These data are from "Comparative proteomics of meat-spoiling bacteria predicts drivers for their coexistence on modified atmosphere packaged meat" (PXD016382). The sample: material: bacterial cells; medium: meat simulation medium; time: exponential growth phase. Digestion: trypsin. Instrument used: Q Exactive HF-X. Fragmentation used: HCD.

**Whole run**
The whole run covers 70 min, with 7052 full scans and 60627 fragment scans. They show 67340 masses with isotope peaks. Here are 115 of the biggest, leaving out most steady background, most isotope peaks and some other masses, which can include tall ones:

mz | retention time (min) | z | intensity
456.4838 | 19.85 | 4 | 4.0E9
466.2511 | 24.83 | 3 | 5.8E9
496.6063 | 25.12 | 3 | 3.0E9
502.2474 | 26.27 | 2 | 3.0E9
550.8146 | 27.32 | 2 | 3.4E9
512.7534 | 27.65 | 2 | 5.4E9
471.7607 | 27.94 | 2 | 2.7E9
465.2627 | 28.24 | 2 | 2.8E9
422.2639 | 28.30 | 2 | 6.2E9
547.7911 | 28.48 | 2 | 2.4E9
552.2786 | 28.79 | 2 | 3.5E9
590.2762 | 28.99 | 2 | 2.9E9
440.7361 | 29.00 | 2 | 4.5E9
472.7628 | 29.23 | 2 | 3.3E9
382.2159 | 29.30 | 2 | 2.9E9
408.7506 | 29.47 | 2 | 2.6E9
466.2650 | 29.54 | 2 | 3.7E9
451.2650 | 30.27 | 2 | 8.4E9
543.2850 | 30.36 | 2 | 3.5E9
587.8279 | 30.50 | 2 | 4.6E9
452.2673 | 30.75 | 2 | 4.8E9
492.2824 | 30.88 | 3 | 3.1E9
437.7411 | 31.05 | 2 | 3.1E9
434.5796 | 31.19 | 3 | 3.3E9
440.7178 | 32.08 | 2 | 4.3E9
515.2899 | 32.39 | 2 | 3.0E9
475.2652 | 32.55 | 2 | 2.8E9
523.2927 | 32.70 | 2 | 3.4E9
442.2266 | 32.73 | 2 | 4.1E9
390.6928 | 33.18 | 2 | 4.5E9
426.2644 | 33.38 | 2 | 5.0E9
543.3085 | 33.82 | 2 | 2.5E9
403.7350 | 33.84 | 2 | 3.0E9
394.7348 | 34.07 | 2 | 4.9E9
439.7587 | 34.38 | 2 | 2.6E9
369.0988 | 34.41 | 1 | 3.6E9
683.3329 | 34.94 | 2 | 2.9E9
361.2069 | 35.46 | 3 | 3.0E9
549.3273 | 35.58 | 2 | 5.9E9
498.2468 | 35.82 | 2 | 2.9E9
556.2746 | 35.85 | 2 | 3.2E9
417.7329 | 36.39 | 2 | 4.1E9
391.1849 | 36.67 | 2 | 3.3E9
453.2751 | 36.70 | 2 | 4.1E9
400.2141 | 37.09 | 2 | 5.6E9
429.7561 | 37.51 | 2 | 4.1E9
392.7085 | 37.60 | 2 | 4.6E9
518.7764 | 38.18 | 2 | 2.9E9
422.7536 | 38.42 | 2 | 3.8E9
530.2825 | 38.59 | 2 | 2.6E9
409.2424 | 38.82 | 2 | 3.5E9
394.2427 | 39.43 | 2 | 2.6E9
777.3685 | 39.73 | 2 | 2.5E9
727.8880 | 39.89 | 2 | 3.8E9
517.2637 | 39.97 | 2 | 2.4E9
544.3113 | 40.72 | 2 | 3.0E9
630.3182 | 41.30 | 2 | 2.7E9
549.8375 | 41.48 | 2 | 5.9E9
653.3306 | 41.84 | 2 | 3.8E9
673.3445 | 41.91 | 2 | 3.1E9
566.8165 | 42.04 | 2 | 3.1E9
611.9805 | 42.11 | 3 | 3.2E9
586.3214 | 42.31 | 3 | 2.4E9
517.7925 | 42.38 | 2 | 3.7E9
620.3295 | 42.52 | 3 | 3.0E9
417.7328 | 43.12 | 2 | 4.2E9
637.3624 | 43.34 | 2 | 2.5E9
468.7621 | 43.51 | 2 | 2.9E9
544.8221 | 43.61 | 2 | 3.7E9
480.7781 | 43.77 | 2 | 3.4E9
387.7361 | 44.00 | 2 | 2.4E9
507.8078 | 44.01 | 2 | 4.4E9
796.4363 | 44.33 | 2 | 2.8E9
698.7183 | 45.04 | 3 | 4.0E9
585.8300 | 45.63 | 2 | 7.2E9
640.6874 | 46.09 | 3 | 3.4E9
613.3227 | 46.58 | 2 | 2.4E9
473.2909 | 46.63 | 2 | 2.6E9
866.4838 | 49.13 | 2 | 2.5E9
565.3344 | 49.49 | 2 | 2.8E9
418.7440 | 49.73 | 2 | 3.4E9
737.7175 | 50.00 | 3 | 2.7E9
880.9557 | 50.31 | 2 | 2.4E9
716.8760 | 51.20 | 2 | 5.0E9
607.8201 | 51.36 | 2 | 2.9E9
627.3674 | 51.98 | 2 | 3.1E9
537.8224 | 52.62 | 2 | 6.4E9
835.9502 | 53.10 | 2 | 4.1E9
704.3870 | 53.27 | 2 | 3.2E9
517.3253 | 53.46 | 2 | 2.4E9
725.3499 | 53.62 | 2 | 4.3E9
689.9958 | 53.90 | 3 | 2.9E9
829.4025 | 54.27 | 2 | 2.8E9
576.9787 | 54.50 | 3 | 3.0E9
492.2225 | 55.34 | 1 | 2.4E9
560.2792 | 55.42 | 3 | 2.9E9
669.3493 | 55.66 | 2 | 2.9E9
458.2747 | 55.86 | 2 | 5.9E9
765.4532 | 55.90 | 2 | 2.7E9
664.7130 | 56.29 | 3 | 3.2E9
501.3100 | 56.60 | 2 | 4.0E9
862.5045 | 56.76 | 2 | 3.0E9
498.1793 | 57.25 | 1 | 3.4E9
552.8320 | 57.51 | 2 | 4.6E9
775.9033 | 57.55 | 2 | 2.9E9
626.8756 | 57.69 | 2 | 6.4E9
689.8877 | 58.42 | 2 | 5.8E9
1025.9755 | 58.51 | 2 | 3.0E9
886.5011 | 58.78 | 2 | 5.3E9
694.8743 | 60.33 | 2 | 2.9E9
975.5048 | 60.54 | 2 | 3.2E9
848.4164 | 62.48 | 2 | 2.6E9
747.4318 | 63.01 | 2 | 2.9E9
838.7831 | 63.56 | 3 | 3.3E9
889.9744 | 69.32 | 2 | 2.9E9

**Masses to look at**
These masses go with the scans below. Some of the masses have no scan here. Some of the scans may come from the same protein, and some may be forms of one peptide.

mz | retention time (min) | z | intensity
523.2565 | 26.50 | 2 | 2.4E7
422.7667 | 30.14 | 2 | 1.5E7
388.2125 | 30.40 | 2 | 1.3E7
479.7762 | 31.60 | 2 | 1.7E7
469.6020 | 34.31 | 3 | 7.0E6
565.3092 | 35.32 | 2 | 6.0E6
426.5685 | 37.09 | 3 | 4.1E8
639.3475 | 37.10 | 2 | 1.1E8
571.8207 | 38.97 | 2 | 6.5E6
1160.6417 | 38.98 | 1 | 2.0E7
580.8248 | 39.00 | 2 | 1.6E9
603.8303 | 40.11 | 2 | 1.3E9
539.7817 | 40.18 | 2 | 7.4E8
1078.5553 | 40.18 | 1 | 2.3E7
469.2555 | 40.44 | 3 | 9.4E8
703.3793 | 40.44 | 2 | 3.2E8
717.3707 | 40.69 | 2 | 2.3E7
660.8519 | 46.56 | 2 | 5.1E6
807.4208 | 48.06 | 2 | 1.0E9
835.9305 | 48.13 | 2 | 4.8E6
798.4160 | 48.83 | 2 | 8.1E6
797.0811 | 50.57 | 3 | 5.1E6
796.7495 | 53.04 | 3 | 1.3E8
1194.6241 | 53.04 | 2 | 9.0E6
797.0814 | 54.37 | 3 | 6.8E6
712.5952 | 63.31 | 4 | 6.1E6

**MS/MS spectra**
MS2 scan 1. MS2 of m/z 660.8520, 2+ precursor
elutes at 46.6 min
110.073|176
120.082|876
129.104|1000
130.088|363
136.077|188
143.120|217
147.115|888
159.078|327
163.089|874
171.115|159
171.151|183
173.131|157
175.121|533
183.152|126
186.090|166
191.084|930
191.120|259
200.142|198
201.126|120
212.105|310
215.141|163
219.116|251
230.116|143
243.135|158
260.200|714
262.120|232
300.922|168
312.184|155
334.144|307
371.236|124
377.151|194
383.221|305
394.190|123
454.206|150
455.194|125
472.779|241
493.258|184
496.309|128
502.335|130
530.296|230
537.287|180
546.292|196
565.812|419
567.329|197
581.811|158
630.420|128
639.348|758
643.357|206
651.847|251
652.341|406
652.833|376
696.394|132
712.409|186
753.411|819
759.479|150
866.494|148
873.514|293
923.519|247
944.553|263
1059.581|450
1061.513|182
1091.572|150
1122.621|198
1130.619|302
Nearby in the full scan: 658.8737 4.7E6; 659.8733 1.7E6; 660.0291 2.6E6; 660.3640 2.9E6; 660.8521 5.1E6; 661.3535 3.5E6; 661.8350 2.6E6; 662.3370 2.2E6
Labelled peaks: 147.115 (y1); 260.200 (y2); 502.335 (y4); 630.420 (y5); 873.514 (y7); 944.553 (y8); 472.779 (y8(2+)); 1059.581 (y9); 530.296 (y9(2+)); 1130.619 (y10); 565.812 (y10(2+)); 191.084 (b1); 262.120 (b2); 377.151 (b3); 129.104 (y1-H2O); 130.088 (y1-NH3); 371.236 (y3-H2O); 163.089 (a1); 651.847 (parent-H2O(2+)); 652.341 (parent-NH3(2+)); 186.090 (int. AN); 215.141 (int. LE-CO); 243.135 (int. LE); 120.082 (Imm-F)
Peptide: [+43.0058]-FADANEKLEIK
Conf.: 0.85

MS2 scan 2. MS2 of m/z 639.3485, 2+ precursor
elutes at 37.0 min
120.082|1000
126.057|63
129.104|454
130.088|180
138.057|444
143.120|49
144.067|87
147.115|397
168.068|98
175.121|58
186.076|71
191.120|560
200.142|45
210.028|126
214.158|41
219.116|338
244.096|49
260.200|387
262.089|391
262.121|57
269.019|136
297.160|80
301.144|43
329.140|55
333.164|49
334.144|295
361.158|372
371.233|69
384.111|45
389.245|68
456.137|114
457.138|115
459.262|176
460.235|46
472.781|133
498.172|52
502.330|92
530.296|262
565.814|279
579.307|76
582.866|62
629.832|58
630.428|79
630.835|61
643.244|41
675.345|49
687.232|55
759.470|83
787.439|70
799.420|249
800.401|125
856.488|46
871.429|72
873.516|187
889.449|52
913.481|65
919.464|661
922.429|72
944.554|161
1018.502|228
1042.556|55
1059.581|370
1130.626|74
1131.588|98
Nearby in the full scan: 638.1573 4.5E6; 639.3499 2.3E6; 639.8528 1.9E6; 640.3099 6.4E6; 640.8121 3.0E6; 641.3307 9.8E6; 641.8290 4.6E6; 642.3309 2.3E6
Against scan 1, the neutral mass is about 43.01 Da lighter. Shared peaks include scan 1's y5, y7, y8, y8(2+), y9, y9(2+), y10 and y10(2+). Moved by the same mass: scan 1's b2 to 219.116, b3 to 334.144.
Labelled peaks: 147.115 (y1); 260.200 (y2); 389.245 (y3); 502.330 (y4); 630.428 (y5); 759.470 (y6); 873.516 (y7); 944.554 (y8); 472.781 (y8(2+)); 1059.581 (y9); 530.296 (y9(2+)); 1130.626 (y10); 565.814 (y10(2+)); 219.116 (b2); 334.144 (b3); 889.449 (b8); 1018.502 (b9); 1131.588 (b10); 129.104 (y1-H2O); 130.088 (y1-NH3); 371.233 (y3-H2O); 856.488 (y7-NH3); 1042.556 (y9-NH3); 191.120 (a2); 630.835 (parent-NH3(2+)); 244.096 (int. NE); 120.082 (Imm-F)
Peptide: FADANEKLEIK
Conf.: 0.99

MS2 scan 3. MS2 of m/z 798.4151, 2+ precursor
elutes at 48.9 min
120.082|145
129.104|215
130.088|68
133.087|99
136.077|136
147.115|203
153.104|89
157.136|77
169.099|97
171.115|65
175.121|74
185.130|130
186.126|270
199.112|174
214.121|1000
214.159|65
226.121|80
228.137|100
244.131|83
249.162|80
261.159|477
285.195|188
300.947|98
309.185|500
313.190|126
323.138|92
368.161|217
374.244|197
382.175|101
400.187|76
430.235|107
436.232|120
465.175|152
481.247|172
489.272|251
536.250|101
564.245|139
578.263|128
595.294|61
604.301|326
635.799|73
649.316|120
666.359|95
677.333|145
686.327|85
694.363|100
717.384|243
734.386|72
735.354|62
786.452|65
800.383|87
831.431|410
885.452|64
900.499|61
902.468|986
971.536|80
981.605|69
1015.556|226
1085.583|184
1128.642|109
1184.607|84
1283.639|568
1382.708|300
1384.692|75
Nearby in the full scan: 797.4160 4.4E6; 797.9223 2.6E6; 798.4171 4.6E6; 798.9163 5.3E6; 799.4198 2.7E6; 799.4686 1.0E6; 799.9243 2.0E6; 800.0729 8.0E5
Labelled peaks: 147.115 (y1); 261.159 (y2); 374.244 (y3); 489.272 (y4); 604.301 (y5); 717.384 (y6); 831.431 (y7); 902.468 (y8); 1015.556 (y9); 1283.639 (y12); 1382.708 (y13); 214.121 (b3); 313.190 (b4); 694.363 (b8); 129.104 (y1-H2O); 130.088 (y1-NH3); 244.131 (y2-NH3); 564.245 (b7-NH3); 677.333 (b8-NH3); 186.126 (a3); 285.195 (a4); 157.136 (int. IA-CO); 185.130 (int. IA); 228.137 (int. NI); 368.161 (int. VD[-18.0106]GN); 382.175 (int. D[-18.0106]GNI)
Peptide: GGVVD[-18.0106]GNIANLDDINK
Conf.: 0.85

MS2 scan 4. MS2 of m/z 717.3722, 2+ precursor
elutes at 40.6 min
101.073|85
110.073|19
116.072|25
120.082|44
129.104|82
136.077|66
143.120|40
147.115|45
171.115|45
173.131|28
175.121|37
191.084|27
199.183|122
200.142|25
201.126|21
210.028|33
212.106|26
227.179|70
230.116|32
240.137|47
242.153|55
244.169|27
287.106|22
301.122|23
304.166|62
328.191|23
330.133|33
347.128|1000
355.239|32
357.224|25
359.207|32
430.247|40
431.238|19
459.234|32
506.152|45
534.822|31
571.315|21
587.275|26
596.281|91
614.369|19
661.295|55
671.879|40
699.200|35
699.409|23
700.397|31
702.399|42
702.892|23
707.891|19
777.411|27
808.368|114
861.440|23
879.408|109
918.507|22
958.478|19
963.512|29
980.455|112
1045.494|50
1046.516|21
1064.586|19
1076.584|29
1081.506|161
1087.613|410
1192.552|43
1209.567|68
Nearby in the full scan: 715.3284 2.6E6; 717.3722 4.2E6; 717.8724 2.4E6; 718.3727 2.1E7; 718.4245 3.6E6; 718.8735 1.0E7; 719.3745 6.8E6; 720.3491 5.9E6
Labelled peaks: 175.121 (y1); 359.207 (y3); 430.247 (y4); 614.369 (y6); 958.478 (y9); 1045.494 (y10); 171.115 (b2); 242.153 (b3); 143.120 (a2); 120.082 (Imm-F)
Peptide: AVAFSNDDAIAPSR
Conf.: 0.65

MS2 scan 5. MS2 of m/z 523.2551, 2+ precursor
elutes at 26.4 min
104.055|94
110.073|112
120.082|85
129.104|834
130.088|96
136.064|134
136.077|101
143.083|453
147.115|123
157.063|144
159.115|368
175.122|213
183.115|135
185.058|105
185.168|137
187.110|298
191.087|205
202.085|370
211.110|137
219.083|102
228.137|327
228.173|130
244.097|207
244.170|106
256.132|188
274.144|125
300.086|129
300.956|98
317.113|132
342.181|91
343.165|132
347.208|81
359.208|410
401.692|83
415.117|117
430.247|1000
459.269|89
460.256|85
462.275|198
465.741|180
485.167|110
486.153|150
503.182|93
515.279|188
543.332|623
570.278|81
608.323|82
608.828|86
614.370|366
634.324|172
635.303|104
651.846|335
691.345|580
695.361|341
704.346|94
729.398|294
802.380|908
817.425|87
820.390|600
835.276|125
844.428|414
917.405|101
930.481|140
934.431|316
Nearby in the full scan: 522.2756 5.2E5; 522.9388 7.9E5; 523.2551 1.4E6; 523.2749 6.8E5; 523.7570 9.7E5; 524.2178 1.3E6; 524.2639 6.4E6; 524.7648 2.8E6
Labelled peaks: 175.122 (y1); 359.208 (y3); 430.247 (y4); 543.332 (y5); 614.370 (y6); 729.398 (y7); 844.428 (y8); 202.085 (b2); 317.113 (b3); 503.182 (b5); 342.181 (y3-NH3); 185.058 (b2-NH3); 300.086 (b3-NH3); 415.117 (b4-NH3); 485.167 (b5-H2O); 486.153 (b5-NH3); 256.132 (int. APS)
Peptide: SNDDAIAPSR
Conf.: 0.99

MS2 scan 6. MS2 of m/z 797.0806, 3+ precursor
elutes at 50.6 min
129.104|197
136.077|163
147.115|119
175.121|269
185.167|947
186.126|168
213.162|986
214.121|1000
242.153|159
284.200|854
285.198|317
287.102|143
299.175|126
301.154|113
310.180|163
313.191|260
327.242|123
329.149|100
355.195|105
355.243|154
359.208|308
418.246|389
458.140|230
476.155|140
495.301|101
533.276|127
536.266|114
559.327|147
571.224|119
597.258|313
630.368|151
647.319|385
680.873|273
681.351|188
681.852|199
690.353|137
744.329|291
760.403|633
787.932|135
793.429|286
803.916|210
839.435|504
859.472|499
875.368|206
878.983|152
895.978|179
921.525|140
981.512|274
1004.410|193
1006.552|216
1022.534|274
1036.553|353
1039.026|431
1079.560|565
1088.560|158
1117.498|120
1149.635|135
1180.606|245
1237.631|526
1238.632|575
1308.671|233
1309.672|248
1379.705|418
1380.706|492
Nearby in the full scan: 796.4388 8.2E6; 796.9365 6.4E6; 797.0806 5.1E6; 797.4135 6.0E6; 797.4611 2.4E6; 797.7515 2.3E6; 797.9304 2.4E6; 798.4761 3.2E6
Labelled peaks: 175.121 (y1); 359.208 (y3); 559.327 (y5); 630.368 (y6); 793.429 (y7); 921.525 (y8); 1036.553 (y9); 1149.635 (y10); 1379.705 (y12); 690.353 (y12(2+)); 803.916 (y14(2+)); 839.435 (y15(2+)); 895.978 (y16(2+)); 981.512 (y18(2+)); 1039.026 (y19(2+)); 1088.560 (y20(2+)); 214.121 (b3); 313.191 (b4); 681.351 (y12-H2O(2+)); 1079.560 (y20-H2O(2+)); 186.126 (a3); 287.102 (int. DGN); 299.175 (int. NIA); 136.077 (Imm-Y); 681.852 (y12-H2O(2+) M+1); 1380.706 (y12 M+1)
Peptide: GGVVDGNIANLDDIN[+0.9840]KYASLPSR
Conf.: 0.99

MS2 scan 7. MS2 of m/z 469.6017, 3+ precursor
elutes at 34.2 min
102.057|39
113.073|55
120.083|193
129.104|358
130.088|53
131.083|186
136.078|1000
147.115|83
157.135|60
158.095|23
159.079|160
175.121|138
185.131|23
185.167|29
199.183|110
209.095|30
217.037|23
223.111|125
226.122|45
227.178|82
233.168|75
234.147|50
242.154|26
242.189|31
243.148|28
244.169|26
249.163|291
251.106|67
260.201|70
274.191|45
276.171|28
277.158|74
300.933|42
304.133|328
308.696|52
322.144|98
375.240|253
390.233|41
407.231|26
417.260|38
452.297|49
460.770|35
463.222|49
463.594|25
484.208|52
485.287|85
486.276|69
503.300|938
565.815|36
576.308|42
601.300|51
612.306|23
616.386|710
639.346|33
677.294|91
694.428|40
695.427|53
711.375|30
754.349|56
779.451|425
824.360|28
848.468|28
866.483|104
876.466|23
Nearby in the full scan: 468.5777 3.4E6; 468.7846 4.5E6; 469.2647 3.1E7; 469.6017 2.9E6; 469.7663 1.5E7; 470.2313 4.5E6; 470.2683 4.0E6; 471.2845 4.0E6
Labelled peaks: 147.115 (y1); 260.201 (y2); 565.815 (y10(2+)); 639.346 (y11(2+)); 129.104 (y1-H2O); 130.088 (y1-NH3); 242.189 (y2-H2O); 223.111 (b4-NH3(2+)); 463.594 (parent-NH3(3+)); 102.057 (Imm-E); 120.083 (Imm-F)
Peptide: KFADANEKLEIK picked at isotope +1
Conf.: 0.60

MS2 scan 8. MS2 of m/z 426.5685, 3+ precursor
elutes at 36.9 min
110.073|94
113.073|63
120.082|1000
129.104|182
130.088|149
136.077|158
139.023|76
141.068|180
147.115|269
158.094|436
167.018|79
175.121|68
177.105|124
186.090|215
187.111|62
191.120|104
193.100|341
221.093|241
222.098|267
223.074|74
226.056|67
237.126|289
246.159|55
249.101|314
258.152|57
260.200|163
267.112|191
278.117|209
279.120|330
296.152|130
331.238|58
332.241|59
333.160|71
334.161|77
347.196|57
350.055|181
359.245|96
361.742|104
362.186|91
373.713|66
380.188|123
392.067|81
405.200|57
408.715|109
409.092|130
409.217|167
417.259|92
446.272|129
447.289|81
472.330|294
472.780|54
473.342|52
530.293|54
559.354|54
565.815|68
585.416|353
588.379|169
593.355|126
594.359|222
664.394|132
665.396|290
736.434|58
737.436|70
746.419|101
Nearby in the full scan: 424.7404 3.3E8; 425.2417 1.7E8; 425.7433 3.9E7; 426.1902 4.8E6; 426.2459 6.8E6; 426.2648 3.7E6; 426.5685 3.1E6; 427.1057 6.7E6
The same neutral mass as scan 2, at another charge and at about the same time. The peaks in common include that scan's y1, y2, y8(2+), y9(2+) and y10(2+).
Labelled peaks: 147.115 (y1); 260.200 (y2); 472.780 (y8(2+)); 530.293 (y9(2+)); 565.815 (y10(2+)); 129.104 (y1-H2O); 130.088 (y1-NH3); 191.120 (a2); 120.082 (Imm-F)
Peptide: FADANEKLEIK
Conf.: 0.99

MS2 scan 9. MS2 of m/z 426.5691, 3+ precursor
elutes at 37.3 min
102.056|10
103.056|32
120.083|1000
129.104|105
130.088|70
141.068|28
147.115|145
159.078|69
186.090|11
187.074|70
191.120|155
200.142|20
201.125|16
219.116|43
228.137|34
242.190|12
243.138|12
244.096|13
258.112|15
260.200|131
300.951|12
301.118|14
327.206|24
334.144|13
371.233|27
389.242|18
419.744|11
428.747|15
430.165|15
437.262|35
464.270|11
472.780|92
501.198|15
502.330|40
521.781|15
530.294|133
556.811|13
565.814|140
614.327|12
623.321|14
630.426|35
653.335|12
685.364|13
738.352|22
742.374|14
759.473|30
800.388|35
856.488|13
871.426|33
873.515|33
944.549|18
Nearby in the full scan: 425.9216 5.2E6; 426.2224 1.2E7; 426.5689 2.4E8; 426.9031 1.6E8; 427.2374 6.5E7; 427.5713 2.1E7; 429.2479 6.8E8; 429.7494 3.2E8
The same precursor as scan 8 and at about the same time. The peaks in common include that scan's y1, y2, y8(2+), y9(2+) and y10(2+).
Labelled peaks: 147.115 (y1); 260.200 (y2); 389.242 (y3); 502.330 (y4); 630.426 (y5); 759.473 (y6); 873.515 (y7); 437.262 (y7(2+)); 944.549 (y8); 472.780 (y8(2+)); 530.294 (y9(2+)); 565.814 (y10(2+)); 219.116 (b2); 334.144 (b3); 129.104 (y1-H2O); 130.088 (y1-NH3); 242.190 (y2-H2O); 371.233 (y3-H2O); 856.488 (y7-NH3); 428.747 (y7-NH3(2+)); 464.270 (y8-NH3(2+)); 521.781 (y9-NH3(2+)); 556.811 (y10-H2O(2+)); 191.120 (a2); 159.078 (int. AD-CO); 186.090 (int. AN); 187.074 (int. AD); 243.138 (int. LE); 244.096 (int. NE); 258.112 (int. ADA); 301.118 (int. DAN); 430.165 (int. DANE); 102.056 (Imm-E); 120.083 (Imm-F)
Peptide: FADANEKLEIK
Conf.: 0.99

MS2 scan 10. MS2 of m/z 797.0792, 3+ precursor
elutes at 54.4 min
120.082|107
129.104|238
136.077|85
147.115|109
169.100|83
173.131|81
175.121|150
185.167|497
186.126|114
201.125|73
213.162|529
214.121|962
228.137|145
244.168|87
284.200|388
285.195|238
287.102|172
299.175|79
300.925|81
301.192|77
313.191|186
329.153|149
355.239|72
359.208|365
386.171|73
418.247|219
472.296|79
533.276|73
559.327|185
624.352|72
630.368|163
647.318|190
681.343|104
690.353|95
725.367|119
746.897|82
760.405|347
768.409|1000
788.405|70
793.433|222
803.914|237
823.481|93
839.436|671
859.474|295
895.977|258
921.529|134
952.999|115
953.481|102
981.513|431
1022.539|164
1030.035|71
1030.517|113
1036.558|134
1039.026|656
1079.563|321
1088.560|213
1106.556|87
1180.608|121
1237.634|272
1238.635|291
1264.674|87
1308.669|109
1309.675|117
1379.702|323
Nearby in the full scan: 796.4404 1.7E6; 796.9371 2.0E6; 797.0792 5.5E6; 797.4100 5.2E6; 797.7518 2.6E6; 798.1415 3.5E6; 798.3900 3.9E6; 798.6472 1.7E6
Same precursor as scan 6, but 4 min later. Shared peaks include scan 6's y12, y12(2+), y14(2+), y15(2+), y16(2+), y18(2+), y19(2+) and y20(2+).
Labelled peaks: 175.121 (y1); 359.208 (y3); 472.296 (y4); 559.327 (y5); 630.368 (y6); 793.433 (y7); 921.529 (y8); 1036.558 (y9); 1264.674 (y11); 1379.702 (y12); 690.353 (y12(2+)); 746.897 (y13(2+)); 803.914 (y14(2+)); 839.436 (y15(2+)); 895.977 (y16(2+)); 952.999 (y17(2+)); 981.513 (y18(2+)); 1039.026 (y19(2+)); 1088.560 (y20(2+)); 214.121 (b3); 313.191 (b4); 228.137 (y4-NH3(2+)); 681.343 (y12-H2O(2+)); 1030.035 (y19-H2O(2+)); 1030.517 (y19-NH3(2+)); 1079.563 (y20-H2O(2+)); 186.126 (a3); 285.195 (a4); 173.131 (int. SL-CO); 201.125 (int. SL); 287.102 (int. DGN); 299.175 (int. NIA); 386.171 (int. VDGN); 136.077 (Imm-Y)
Peptide: GGVVDGNIANLDDIN[+0.9840]KYASLPSR
Conf.: 0.99

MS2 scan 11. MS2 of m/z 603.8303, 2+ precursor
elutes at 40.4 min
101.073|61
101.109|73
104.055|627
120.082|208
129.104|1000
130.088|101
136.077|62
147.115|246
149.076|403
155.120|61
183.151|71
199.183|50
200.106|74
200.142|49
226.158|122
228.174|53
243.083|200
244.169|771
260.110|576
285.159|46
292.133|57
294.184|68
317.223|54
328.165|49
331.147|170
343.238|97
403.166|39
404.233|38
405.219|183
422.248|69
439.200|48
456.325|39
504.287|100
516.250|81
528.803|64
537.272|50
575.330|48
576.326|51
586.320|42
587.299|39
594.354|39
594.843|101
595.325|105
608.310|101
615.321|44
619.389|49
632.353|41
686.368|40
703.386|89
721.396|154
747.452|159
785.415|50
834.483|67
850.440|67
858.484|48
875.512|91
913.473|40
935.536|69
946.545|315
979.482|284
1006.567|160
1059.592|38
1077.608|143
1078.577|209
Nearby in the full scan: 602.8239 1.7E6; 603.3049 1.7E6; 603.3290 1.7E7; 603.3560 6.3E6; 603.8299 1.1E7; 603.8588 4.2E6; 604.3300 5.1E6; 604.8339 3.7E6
Labelled peaks: 147.115 (y1); 294.184 (y2); 422.248 (y3); 537.272 (y4); 608.310 (y5); 721.396 (y6); 850.440 (y7); 979.482 (y8); 228.174 (b2); 785.415 (b7); 913.473 (b8); 129.104 (y1-H2O); 130.088 (y1-NH3); 404.233 (y3-H2O); 405.219 (y3-NH3); 703.386 (y6-H2O); 101.109 (a1); 101.073 (Imm-Q); 120.082 (Imm-F)
Peptide: KVEEIADQFK
Conf.: 0.99
Likely also present: MQAQGAYLVPK (2+), giving 244.169 (y2); 260.110 (b2); 331.147 (b3); 343.238 (y3); 456.325 (y4); 619.389 (y5); 747.452 (y7); 875.512 (y8); 946.545 (y9)

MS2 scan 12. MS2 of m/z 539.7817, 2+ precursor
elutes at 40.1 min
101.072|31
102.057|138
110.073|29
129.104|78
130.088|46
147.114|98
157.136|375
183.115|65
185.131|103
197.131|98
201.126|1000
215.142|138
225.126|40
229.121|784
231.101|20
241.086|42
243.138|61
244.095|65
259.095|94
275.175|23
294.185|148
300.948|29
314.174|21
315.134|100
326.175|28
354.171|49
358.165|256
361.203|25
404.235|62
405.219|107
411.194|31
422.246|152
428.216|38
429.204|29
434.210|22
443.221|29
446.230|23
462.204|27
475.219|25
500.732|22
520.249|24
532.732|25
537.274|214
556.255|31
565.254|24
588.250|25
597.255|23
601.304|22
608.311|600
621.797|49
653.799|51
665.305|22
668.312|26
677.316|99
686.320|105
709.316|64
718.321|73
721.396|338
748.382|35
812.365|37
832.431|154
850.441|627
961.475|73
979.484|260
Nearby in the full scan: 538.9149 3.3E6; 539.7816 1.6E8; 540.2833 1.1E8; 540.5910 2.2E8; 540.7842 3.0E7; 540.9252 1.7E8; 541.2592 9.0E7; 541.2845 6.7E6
Against scan 11, this peptide measures about 128.10 Da lighter. Shared peaks include scan 11's y1, y2, y3, y4, y5, y6, y7 and y8.
Labelled peaks: 147.114 (y1); 294.185 (y2); 422.246 (y3); 537.274 (y4); 608.311 (y5); 721.396 (y6); 361.203 (y6(2+)); 850.441 (y7); 979.484 (y8); 229.121 (b2); 358.165 (b3); 129.104 (y1-H2O); 130.088 (y1-NH3); 404.235 (y3-H2O); 405.219 (y3-NH3); 520.249 (y4-NH3); 832.431 (y7-H2O); 961.475 (y8-H2O); 201.126 (a2); 215.142 (int. EI-CO); 225.126 (int. EI-H2O); 231.101 (int. EE-CO); 241.086 (int. EE-H2O); 243.138 (int. EI); 244.095 (int. DQ); 259.095 (int. EE); 315.134 (int. ADQ); 428.216 (int. IADQ); 429.204 (int. EIAD); 443.221 (int. EEIA); 462.204 (int. ADQF); 101.072 (Imm-Q); 102.057 (Imm-E)
Peptide: VEEIADQFK
Conf.: 0.99
Likely also present: AIELEDHFENM[+15.9949]GAK (3+), giving 185.131 (b2); 275.175 (y3); 314.174 (b3); 665.305 (y6); 812.365 (y7)

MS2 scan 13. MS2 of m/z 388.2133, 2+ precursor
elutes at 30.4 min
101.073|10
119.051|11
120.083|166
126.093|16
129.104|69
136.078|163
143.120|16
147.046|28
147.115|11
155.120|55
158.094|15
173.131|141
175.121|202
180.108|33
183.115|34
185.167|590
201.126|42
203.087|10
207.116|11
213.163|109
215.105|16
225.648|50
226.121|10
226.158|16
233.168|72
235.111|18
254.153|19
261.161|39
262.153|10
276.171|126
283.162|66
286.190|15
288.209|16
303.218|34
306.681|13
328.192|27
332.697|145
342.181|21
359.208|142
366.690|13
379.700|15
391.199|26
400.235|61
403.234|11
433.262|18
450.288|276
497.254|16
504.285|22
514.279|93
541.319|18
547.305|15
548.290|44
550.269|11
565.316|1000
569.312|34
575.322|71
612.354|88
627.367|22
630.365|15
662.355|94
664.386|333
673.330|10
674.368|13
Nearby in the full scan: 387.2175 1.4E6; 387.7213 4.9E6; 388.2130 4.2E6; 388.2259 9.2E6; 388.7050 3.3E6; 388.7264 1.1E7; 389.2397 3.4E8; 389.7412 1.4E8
Labelled peaks: 175.121 (y1); 262.153 (y2); 359.208 (y3); 541.319 (y5); 612.354 (y6); 306.681 (y6(2+)); 235.111 (b2); 158.094 (y1-NH3); 342.181 (y3-NH3); 207.116 (a2); 379.700 (parent-NH3(2+)); 136.078 (Imm-Y)
Peptide: YAS[-18.0106]LPSR
Conf.: 0.40

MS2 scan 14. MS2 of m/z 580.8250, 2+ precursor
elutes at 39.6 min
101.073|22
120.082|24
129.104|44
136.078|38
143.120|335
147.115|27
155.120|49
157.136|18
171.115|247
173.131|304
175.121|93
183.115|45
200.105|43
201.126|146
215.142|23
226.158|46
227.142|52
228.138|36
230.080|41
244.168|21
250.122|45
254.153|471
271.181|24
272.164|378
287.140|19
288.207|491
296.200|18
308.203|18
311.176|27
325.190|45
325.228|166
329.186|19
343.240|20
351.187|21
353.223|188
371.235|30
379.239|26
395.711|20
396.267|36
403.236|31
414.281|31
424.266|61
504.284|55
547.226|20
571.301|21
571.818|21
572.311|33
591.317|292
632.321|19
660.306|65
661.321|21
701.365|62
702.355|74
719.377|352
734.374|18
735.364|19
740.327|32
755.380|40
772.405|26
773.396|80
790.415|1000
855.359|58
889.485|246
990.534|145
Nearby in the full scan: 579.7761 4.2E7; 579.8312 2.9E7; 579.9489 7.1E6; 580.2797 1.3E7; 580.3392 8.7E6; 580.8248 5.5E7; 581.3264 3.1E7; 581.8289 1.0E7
Labelled peaks: 175.121 (y1); 288.207 (y2); 403.236 (y3); 504.284 (y4); 591.317 (y5); 719.377 (y6); 790.415 (y7); 395.711 (y7(2+)); 889.485 (y8); 990.534 (y9); 171.115 (b2); 272.164 (b3); 371.235 (b4); 271.181 (y2-NH3); 701.365 (y6-H2O); 702.355 (y6-NH3); 351.187 (y6-H2O(2+)); 772.405 (y7-H2O); 773.396 (y7-NH3); 254.153 (b3-H2O); 353.223 (b4-H2O); 424.266 (b5-H2O); 143.120 (a2); 244.168 (a3); 343.240 (a4); 571.818 (parent-H2O(2+)); 572.311 (parent-NH3(2+)); 173.131 (int. TV-CO); 183.115 (int. TV-H2O); 200.105 (int. AQ); 201.126 (int. TV); 215.142 (int. LT); 287.140 (int. AQS); 101.073 (Imm-Q)
Peptide: GLTVAQSTDLR
Conf.: 0.99

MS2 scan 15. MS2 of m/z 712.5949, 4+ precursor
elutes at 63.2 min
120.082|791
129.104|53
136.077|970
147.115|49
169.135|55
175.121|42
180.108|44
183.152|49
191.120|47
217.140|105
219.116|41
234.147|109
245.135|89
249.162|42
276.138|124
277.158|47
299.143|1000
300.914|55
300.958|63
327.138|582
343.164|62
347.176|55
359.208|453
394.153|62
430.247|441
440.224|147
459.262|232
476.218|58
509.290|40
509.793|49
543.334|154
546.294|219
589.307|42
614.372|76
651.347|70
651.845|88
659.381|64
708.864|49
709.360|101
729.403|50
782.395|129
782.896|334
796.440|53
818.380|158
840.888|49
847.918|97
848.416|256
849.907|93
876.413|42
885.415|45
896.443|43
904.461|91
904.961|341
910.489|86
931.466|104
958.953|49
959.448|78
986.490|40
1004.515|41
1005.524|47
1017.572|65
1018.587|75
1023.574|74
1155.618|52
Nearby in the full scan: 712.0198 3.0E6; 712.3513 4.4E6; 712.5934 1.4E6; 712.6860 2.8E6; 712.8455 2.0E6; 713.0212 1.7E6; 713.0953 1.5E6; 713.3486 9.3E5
Labelled peaks: 175.121 (y1); 359.208 (y3); 180.108 (y3(2+)); 430.247 (y4); 543.334 (y5); 614.372 (y6); 729.403 (y7); 849.907 (y17(2+)); 885.415 (y18(2+)); 958.953 (y19(2+)); 276.138 (b3); 347.176 (b4); 476.218 (b5); 589.307 (b6); 818.380 (b8); 931.466 (b9); 840.888 (y17-H2O(2+)); 876.413 (y18-H2O(2+)); 343.164 (int. LND); 120.082 (Imm-F); 959.448 (y19(2+) M+1)
Peptide: AGFAELNDIFAGPSAVAFSNDDAIAPSR with an aluminium ion in place of three protons (+23.958 Da) (unlocalised)
Conf.: 0.40

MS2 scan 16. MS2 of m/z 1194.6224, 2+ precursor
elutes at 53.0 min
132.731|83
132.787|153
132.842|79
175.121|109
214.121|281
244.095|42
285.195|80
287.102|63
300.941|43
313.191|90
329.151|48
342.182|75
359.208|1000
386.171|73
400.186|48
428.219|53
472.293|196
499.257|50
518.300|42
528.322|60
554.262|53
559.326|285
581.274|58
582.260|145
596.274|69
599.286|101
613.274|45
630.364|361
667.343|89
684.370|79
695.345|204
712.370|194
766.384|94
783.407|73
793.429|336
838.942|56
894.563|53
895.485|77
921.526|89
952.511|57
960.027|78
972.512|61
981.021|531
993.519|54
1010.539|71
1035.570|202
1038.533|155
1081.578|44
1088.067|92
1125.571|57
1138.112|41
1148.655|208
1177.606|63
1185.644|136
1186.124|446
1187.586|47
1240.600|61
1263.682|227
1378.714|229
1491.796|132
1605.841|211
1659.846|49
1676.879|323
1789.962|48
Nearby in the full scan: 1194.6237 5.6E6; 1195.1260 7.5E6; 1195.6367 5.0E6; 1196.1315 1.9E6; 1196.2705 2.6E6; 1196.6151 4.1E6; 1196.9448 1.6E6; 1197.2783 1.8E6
Against scan 10, the neutral mass is about 0.99 Da lighter. Shared peaks include that scan's b4, y1, y3, y4, y5, y6, y7 and y8. Moved by the same mass, divided by the ion's charge: scan 10's y9 to 1035.570, y11 to 1263.682, y12 to 1378.714, y15(2+) to 838.942, y16(2+) to 895.485.
Labelled peaks: 175.121 (y1); 359.208 (y3); 472.293 (y4); 559.326 (y5); 630.364 (y6); 793.429 (y7); 921.526 (y8); 1035.570 (y9); 1148.655 (y10); 1263.682 (y11); 1378.714 (y12); 1491.796 (y13); 1605.841 (y14); 1676.879 (y15); 838.942 (y15(2+)); 1789.962 (y16); 895.485 (y16(2+)); 952.511 (y17(2+)); 981.021 (y18(2+)); 1038.533 (y19(2+)); 1088.067 (y20(2+)); 214.121 (b3); 313.191 (b4); 428.219 (b5); 599.286 (b7); 712.370 (b8); 783.407 (b9); 1010.539 (b11); 1125.571 (b12); 1240.600 (b13); 342.182 (y3-NH3); 1659.846 (y15-NH3); 972.512 (y18-NH3(2+)); 581.274 (b7-H2O); 582.260 (b7-NH3); 695.345 (b8-NH3); 766.384 (b9-NH3); 993.519 (b11-NH3); 285.195 (a4); 287.102 (int. DGN); 386.171 (int. VDGN); 400.186 (int. DGNI)
Peptide: GGVVDGNIANLDDINKYASLPSR
Conf.: 0.99

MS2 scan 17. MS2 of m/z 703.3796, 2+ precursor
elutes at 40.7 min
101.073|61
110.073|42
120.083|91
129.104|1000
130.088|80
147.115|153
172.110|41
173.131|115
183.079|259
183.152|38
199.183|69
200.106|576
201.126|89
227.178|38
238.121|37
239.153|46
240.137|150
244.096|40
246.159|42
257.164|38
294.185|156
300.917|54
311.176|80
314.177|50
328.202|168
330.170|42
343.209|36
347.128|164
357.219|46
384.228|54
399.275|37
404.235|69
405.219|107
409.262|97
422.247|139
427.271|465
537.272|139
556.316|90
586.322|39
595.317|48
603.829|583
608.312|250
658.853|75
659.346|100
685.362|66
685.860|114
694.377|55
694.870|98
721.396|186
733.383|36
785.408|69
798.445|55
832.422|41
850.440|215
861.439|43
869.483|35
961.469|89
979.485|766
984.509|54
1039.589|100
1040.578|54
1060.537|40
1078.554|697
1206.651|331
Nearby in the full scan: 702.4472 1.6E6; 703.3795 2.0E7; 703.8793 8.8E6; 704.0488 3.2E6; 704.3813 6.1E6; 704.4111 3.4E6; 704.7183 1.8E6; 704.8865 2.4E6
Relative to scan 11, the neutral mass is about 199.10 Da heavier. Recurring here: that scan's y1, y2, y3, y4, y5, y6, y7 and y8. Moved by the same mass: that scan's b2 to 427.271 (b4 here), b7 to 984.509 (b9 here).
Labelled peaks: 147.115 (y1); 294.185 (y2); 422.247 (y3); 537.272 (y4); 608.312 (y5); 721.396 (y6); 850.440 (y7); 979.485 (y8); 1078.554 (y9); 1206.651 (y10); 603.829 (y10(2+)); 200.106 (b2); 328.202 (b3); 427.271 (b4); 556.316 (b5); 685.362 (b6); 798.445 (b7); 869.483 (b8); 984.509 (b9); 129.104 (y1-H2O); 130.088 (y1-NH3); 404.235 (y3-H2O); 405.219 (y3-NH3); 961.469 (y8-H2O); 1060.537 (y9-H2O); 595.317 (y10-NH3(2+)); 658.853 (y11-H2O(2+)); 659.346 (y11-NH3(2+)); 183.079 (b2-NH3); 311.176 (b3-NH3); 409.262 (b4-H2O); 172.110 (a2); 399.275 (a4); 694.377 (parent-H2O(2+)); 694.870 (parent-NH3(2+)); 244.096 (int. DQ); 257.164 (int. QK); 314.177 (int. EIA); 357.219 (int. KVE); 101.073 (Imm-Q); 120.083 (Imm-F)
Peptide: AQKVEEIADQFK
Conf.: 0.99

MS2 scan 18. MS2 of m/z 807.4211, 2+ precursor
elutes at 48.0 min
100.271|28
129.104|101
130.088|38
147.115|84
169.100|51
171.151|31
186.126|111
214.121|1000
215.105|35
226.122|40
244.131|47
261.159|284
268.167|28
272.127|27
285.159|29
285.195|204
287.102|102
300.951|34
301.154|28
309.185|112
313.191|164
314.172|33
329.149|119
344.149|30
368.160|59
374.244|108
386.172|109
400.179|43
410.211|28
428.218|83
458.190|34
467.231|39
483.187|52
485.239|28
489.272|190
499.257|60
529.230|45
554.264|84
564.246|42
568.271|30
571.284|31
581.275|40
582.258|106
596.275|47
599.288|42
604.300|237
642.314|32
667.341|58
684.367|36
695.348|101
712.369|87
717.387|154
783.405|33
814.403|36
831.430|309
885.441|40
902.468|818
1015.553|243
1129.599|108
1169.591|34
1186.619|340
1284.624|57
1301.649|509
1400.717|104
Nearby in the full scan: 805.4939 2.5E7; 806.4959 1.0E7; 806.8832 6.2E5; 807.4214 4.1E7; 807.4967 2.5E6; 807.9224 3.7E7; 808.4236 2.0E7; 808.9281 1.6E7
Compared with scan 3, this peptide measures about 18.01 Da heavier. The peaks in common include scan 3's y2, y3, y4, y5, y6, y7, y8 and y9. Shifted by that mass: scan 3's b8 to 712.369, y12 to 1301.649, y13 to 1400.717.
Labelled peaks: 147.115 (y1); 261.159 (y2); 374.244 (y3); 489.272 (y4); 604.300 (y5); 717.387 (y6); 831.430 (y7); 902.468 (y8); 1015.553 (y9); 1129.599 (y10); 1186.619 (y11); 1301.649 (y12); 1400.717 (y13); 214.121 (b3); 313.191 (b4); 428.218 (b5); 485.239 (b6); 599.288 (b7); 712.369 (b8); 783.405 (b9); 129.104 (y1-H2O); 130.088 (y1-NH3); 244.131 (y2-NH3); 814.403 (y7-NH3); 885.441 (y8-NH3); 1169.591 (y11-NH3); 1284.624 (y12-NH3); 410.211 (b5-H2O); 467.231 (b6-H2O); 581.275 (b7-H2O); 582.258 (b7-NH3); 695.348 (b8-NH3); 186.126 (a3); 285.195 (a4); 215.105 (int. VD); 272.127 (int. VDG); 285.159 (int. GNI); 287.102 (int. DGN); 314.172 (int. VVD); 344.149 (int. LDD); 386.172 (int. VDGN); 458.190 (int. NLDD)
Peptide: GGVVDGNIANLDDINK
Conf.: 0.99

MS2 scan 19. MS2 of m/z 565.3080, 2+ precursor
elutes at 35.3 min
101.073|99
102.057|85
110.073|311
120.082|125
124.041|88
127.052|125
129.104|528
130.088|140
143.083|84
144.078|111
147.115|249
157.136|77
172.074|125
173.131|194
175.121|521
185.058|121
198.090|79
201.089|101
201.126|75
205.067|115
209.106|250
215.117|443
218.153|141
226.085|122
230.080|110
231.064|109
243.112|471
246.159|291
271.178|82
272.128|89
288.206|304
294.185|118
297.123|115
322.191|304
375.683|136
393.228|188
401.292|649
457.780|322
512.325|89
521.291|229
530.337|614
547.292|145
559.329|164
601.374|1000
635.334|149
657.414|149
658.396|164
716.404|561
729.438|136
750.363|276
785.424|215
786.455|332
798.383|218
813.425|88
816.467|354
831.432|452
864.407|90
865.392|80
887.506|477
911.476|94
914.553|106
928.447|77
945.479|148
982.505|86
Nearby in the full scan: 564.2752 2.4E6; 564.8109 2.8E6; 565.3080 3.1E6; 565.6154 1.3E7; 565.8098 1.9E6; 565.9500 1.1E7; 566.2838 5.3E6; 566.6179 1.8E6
Labelled peaks: 175.121 (y1); 246.159 (y2); 559.329 (y5); 658.396 (y6); 729.438 (y7); 816.467 (y8); 887.506 (y9); 172.074 (b1); 243.112 (b2); 226.085 (b2-NH3); 297.123 (b3-NH3); 144.078 (a1); 215.117 (a2)
Peptide: [+57.0215]-NAASAVVVDAR
Conf.: 0.75

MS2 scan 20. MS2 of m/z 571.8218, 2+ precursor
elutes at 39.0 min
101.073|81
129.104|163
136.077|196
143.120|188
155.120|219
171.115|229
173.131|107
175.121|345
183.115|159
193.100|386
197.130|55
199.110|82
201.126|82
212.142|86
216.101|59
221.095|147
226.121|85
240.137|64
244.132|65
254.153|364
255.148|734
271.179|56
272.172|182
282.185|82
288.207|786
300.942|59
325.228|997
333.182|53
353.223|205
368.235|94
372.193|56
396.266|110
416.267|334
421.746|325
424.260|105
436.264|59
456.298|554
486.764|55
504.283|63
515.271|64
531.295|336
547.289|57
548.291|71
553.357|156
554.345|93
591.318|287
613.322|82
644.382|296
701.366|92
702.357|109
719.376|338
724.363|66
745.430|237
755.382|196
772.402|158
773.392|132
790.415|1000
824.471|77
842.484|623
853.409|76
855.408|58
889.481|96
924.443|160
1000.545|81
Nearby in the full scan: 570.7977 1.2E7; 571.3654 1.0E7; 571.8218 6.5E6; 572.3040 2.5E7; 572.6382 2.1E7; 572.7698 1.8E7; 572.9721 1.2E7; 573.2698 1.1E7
Compared with scan 14, this peptide measures about 18.01 Da lighter. The peaks in common include scan 14's b2, y1, y2, y4, y5, y6, y7 and y8. Shifted by that mass: that scan's b3 to 254.153, b4 to 353.223.
Labelled peaks: 175.121 (y1); 288.207 (y2); 504.283 (y4); 591.318 (y5); 719.376 (y6); 790.415 (y7); 889.481 (y8); 486.764 (y9(2+)); 171.115 (b2); 254.153 (b3); 353.223 (b4); 424.260 (b5); 271.179 (y2-NH3); 701.366 (y6-H2O); 702.357 (y6-NH3); 772.402 (y7-H2O); 773.392 (y7-NH3); 143.120 (a2); 325.228 (a4); 396.266 (a5); 101.073 (Imm-Q)
Peptide: GLT[-18.0106]VAQSTDLR
Conf.: 0.90

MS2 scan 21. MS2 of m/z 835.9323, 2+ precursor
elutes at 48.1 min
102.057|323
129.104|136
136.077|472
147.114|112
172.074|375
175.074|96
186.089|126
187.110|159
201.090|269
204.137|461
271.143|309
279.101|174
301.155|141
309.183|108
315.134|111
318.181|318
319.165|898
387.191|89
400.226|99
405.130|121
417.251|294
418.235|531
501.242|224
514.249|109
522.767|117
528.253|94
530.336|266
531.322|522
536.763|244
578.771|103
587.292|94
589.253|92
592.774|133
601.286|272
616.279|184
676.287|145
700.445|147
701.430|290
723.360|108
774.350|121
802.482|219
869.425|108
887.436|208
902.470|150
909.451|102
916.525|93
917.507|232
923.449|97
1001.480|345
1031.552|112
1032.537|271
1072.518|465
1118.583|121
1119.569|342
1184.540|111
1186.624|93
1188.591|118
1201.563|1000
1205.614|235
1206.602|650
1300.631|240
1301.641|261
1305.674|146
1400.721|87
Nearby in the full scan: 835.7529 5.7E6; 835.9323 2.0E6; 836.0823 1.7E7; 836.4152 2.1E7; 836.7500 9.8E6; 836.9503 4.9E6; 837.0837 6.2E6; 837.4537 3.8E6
Labelled peaks: 147.114 (y1); 902.470 (y8); 1186.624 (y11); 1301.641 (y12); 1400.721 (y13); 172.074 (b2); 271.143 (b3); 129.104 (y1-H2O)
Peptide: [+57.0215]-GGVVDGNIANLDDINK
Conf.: 0.35

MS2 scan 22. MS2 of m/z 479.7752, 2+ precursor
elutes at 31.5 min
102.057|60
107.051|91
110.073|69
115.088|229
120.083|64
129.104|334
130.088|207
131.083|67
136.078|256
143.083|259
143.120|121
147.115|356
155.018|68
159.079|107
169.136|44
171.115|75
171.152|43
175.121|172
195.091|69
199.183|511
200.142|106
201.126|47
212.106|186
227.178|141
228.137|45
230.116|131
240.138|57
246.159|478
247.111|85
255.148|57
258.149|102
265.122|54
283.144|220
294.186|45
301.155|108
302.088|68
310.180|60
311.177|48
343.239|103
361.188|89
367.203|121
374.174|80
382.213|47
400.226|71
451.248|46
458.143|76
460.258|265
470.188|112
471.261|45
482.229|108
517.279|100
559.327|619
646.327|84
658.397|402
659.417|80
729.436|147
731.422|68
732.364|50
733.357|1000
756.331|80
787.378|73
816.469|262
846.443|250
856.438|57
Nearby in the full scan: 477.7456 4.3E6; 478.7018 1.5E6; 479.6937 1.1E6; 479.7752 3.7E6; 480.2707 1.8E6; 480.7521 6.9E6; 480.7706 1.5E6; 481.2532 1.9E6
Labelled peaks: 175.121 (y1); 246.159 (y2); 361.188 (y3); 460.258 (y4); 559.327 (y5); 658.397 (y6); 729.436 (y7); 816.469 (y8); 143.083 (b2); 230.116 (b3); 301.155 (b4); 400.226 (b5); 212.106 (b3-H2O); 283.144 (b4-H2O); 382.213 (b5-H2O); 115.088 (a2); 471.261 (parent-NH3(2+)); 240.138 (int. SAV-H2O); 258.149 (int. SAV)
Peptide: AASAVVVDAR
Conf.: 0.99

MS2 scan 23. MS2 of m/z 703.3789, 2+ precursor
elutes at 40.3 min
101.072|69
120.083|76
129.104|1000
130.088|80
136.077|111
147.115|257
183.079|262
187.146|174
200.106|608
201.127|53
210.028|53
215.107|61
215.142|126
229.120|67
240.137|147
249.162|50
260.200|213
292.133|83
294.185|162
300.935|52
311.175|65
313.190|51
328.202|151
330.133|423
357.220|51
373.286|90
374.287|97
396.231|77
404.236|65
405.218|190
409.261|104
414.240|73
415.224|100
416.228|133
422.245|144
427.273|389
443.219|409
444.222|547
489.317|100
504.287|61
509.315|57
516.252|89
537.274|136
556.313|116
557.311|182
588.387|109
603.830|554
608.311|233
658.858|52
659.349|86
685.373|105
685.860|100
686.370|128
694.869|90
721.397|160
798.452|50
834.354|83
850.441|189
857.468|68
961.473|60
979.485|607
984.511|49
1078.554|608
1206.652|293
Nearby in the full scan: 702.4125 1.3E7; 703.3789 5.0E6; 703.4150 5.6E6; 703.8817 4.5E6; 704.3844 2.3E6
Same precursor as scan 17 and at about the same time. The peaks in common include scan 17's y4, y5, y6, y7, y8, y9, y10 and y10(2+).
Labelled peaks: 147.115 (y1); 294.185 (y2); 422.245 (y3); 537.274 (y4); 608.311 (y5); 721.397 (y6); 850.441 (y7); 979.485 (y8); 1078.554 (y9); 1206.652 (y10); 603.830 (y10(2+)); 200.106 (b2); 328.202 (b3); 427.273 (b4); 556.313 (b5); 798.452 (b7); 984.511 (b9); 129.104 (y1-H2O); 130.088 (y1-NH3); 404.236 (y3-H2O); 405.218 (y3-NH3); 961.473 (y8-H2O); 658.858 (y11-H2O(2+)); 659.349 (y11-NH3(2+)); 183.079 (b2-NH3); 311.175 (b3-NH3); 409.261 (b4-H2O); 694.869 (parent-NH3(2+)); 201.127 (int. VE-CO); 229.120 (int. VE); 357.220 (int. KVE); 443.219 (int. EEIA); 101.072 (Imm-Q); 120.083 (Imm-F)
Peptide: AQKVEEIADQFK
Conf.: 0.99

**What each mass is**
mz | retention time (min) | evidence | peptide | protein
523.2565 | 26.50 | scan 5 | SNDDAIAPSR | rplJ
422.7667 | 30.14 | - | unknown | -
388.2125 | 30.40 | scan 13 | YAS[-18.0106]LPSR (only a guess) | rplJ, if the peptide is right
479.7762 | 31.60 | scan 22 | AASAVVVDAR | rplJ
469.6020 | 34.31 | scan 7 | KFADANEKLEIK picked at isotope +1 (uncertain) | rplJ, if the peptide is right
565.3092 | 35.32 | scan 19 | [+57.0215]-NAASAVVVDAR (uncertain) | rplJ, if the peptide is right
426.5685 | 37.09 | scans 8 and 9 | FADANEKLEIK | rplJ
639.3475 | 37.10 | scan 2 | FADANEKLEIK | rplJ
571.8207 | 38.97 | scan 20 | GLT[-18.0106]VAQSTDLR | rplJ
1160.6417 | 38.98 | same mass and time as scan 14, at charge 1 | GLTVAQSTDLR | rplJ
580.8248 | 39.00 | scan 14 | GLTVAQSTDLR | rplJ
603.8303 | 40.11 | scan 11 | KVEEIADQFK | rplJ
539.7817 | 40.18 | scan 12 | VEEIADQFK | rplJ
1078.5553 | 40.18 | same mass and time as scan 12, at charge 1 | VEEIADQFK | rplJ
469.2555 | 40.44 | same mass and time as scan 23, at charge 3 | AQKVEEIADQFK | rplJ
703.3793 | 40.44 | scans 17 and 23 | AQKVEEIADQFK | rplJ
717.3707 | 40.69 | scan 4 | AVAFSNDDAIAPSR (uncertain) | rplJ, if the peptide is right
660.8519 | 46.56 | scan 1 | [+43.0058]-FADANEKLEIK | rplJ
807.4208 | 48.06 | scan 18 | GGVVDGNIANLDDINK | rplJ
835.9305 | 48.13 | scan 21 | [+57.0215]-GGVVDGNIANLDDINK (only a guess) | rplJ, if the peptide is right
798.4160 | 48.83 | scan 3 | GGVVD[-18.0106]GNIANLDDINK | rplJ
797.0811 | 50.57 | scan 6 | GGVVDGNIANLDDIN[+0.9840]KYASLPSR | rplJ
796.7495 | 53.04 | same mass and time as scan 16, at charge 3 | GGVVDGNIANLDDINKYASLPSR | rplJ
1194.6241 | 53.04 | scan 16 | GGVVDGNIANLDDINKYASLPSR | rplJ
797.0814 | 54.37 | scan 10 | GGVVDGNIANLDDIN[+0.9840]KYASLPSR | rplJ
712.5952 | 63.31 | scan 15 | AGFAELNDIFAGPSAVAFSNDDAIAPSR plus an aluminium ion in place of three protons (+23.958 Da), site not determined (only a guess) | rplJ, if the peptide is right

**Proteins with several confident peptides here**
- Scans 1, 2, 3, 5, 6, 8, 9, 10, 11, 12, 14, 16, 17, 18, 20, 22 and 23: 9 peptides of Large ribosomal subunit protein uL10 (rplJ, A0AB35G161). These scans cover residues 10-21, 23-43, 86-95 and 100-133 of its 186 residues. Scans 4, 7, 13, 15, 19 and 21 may belong here too.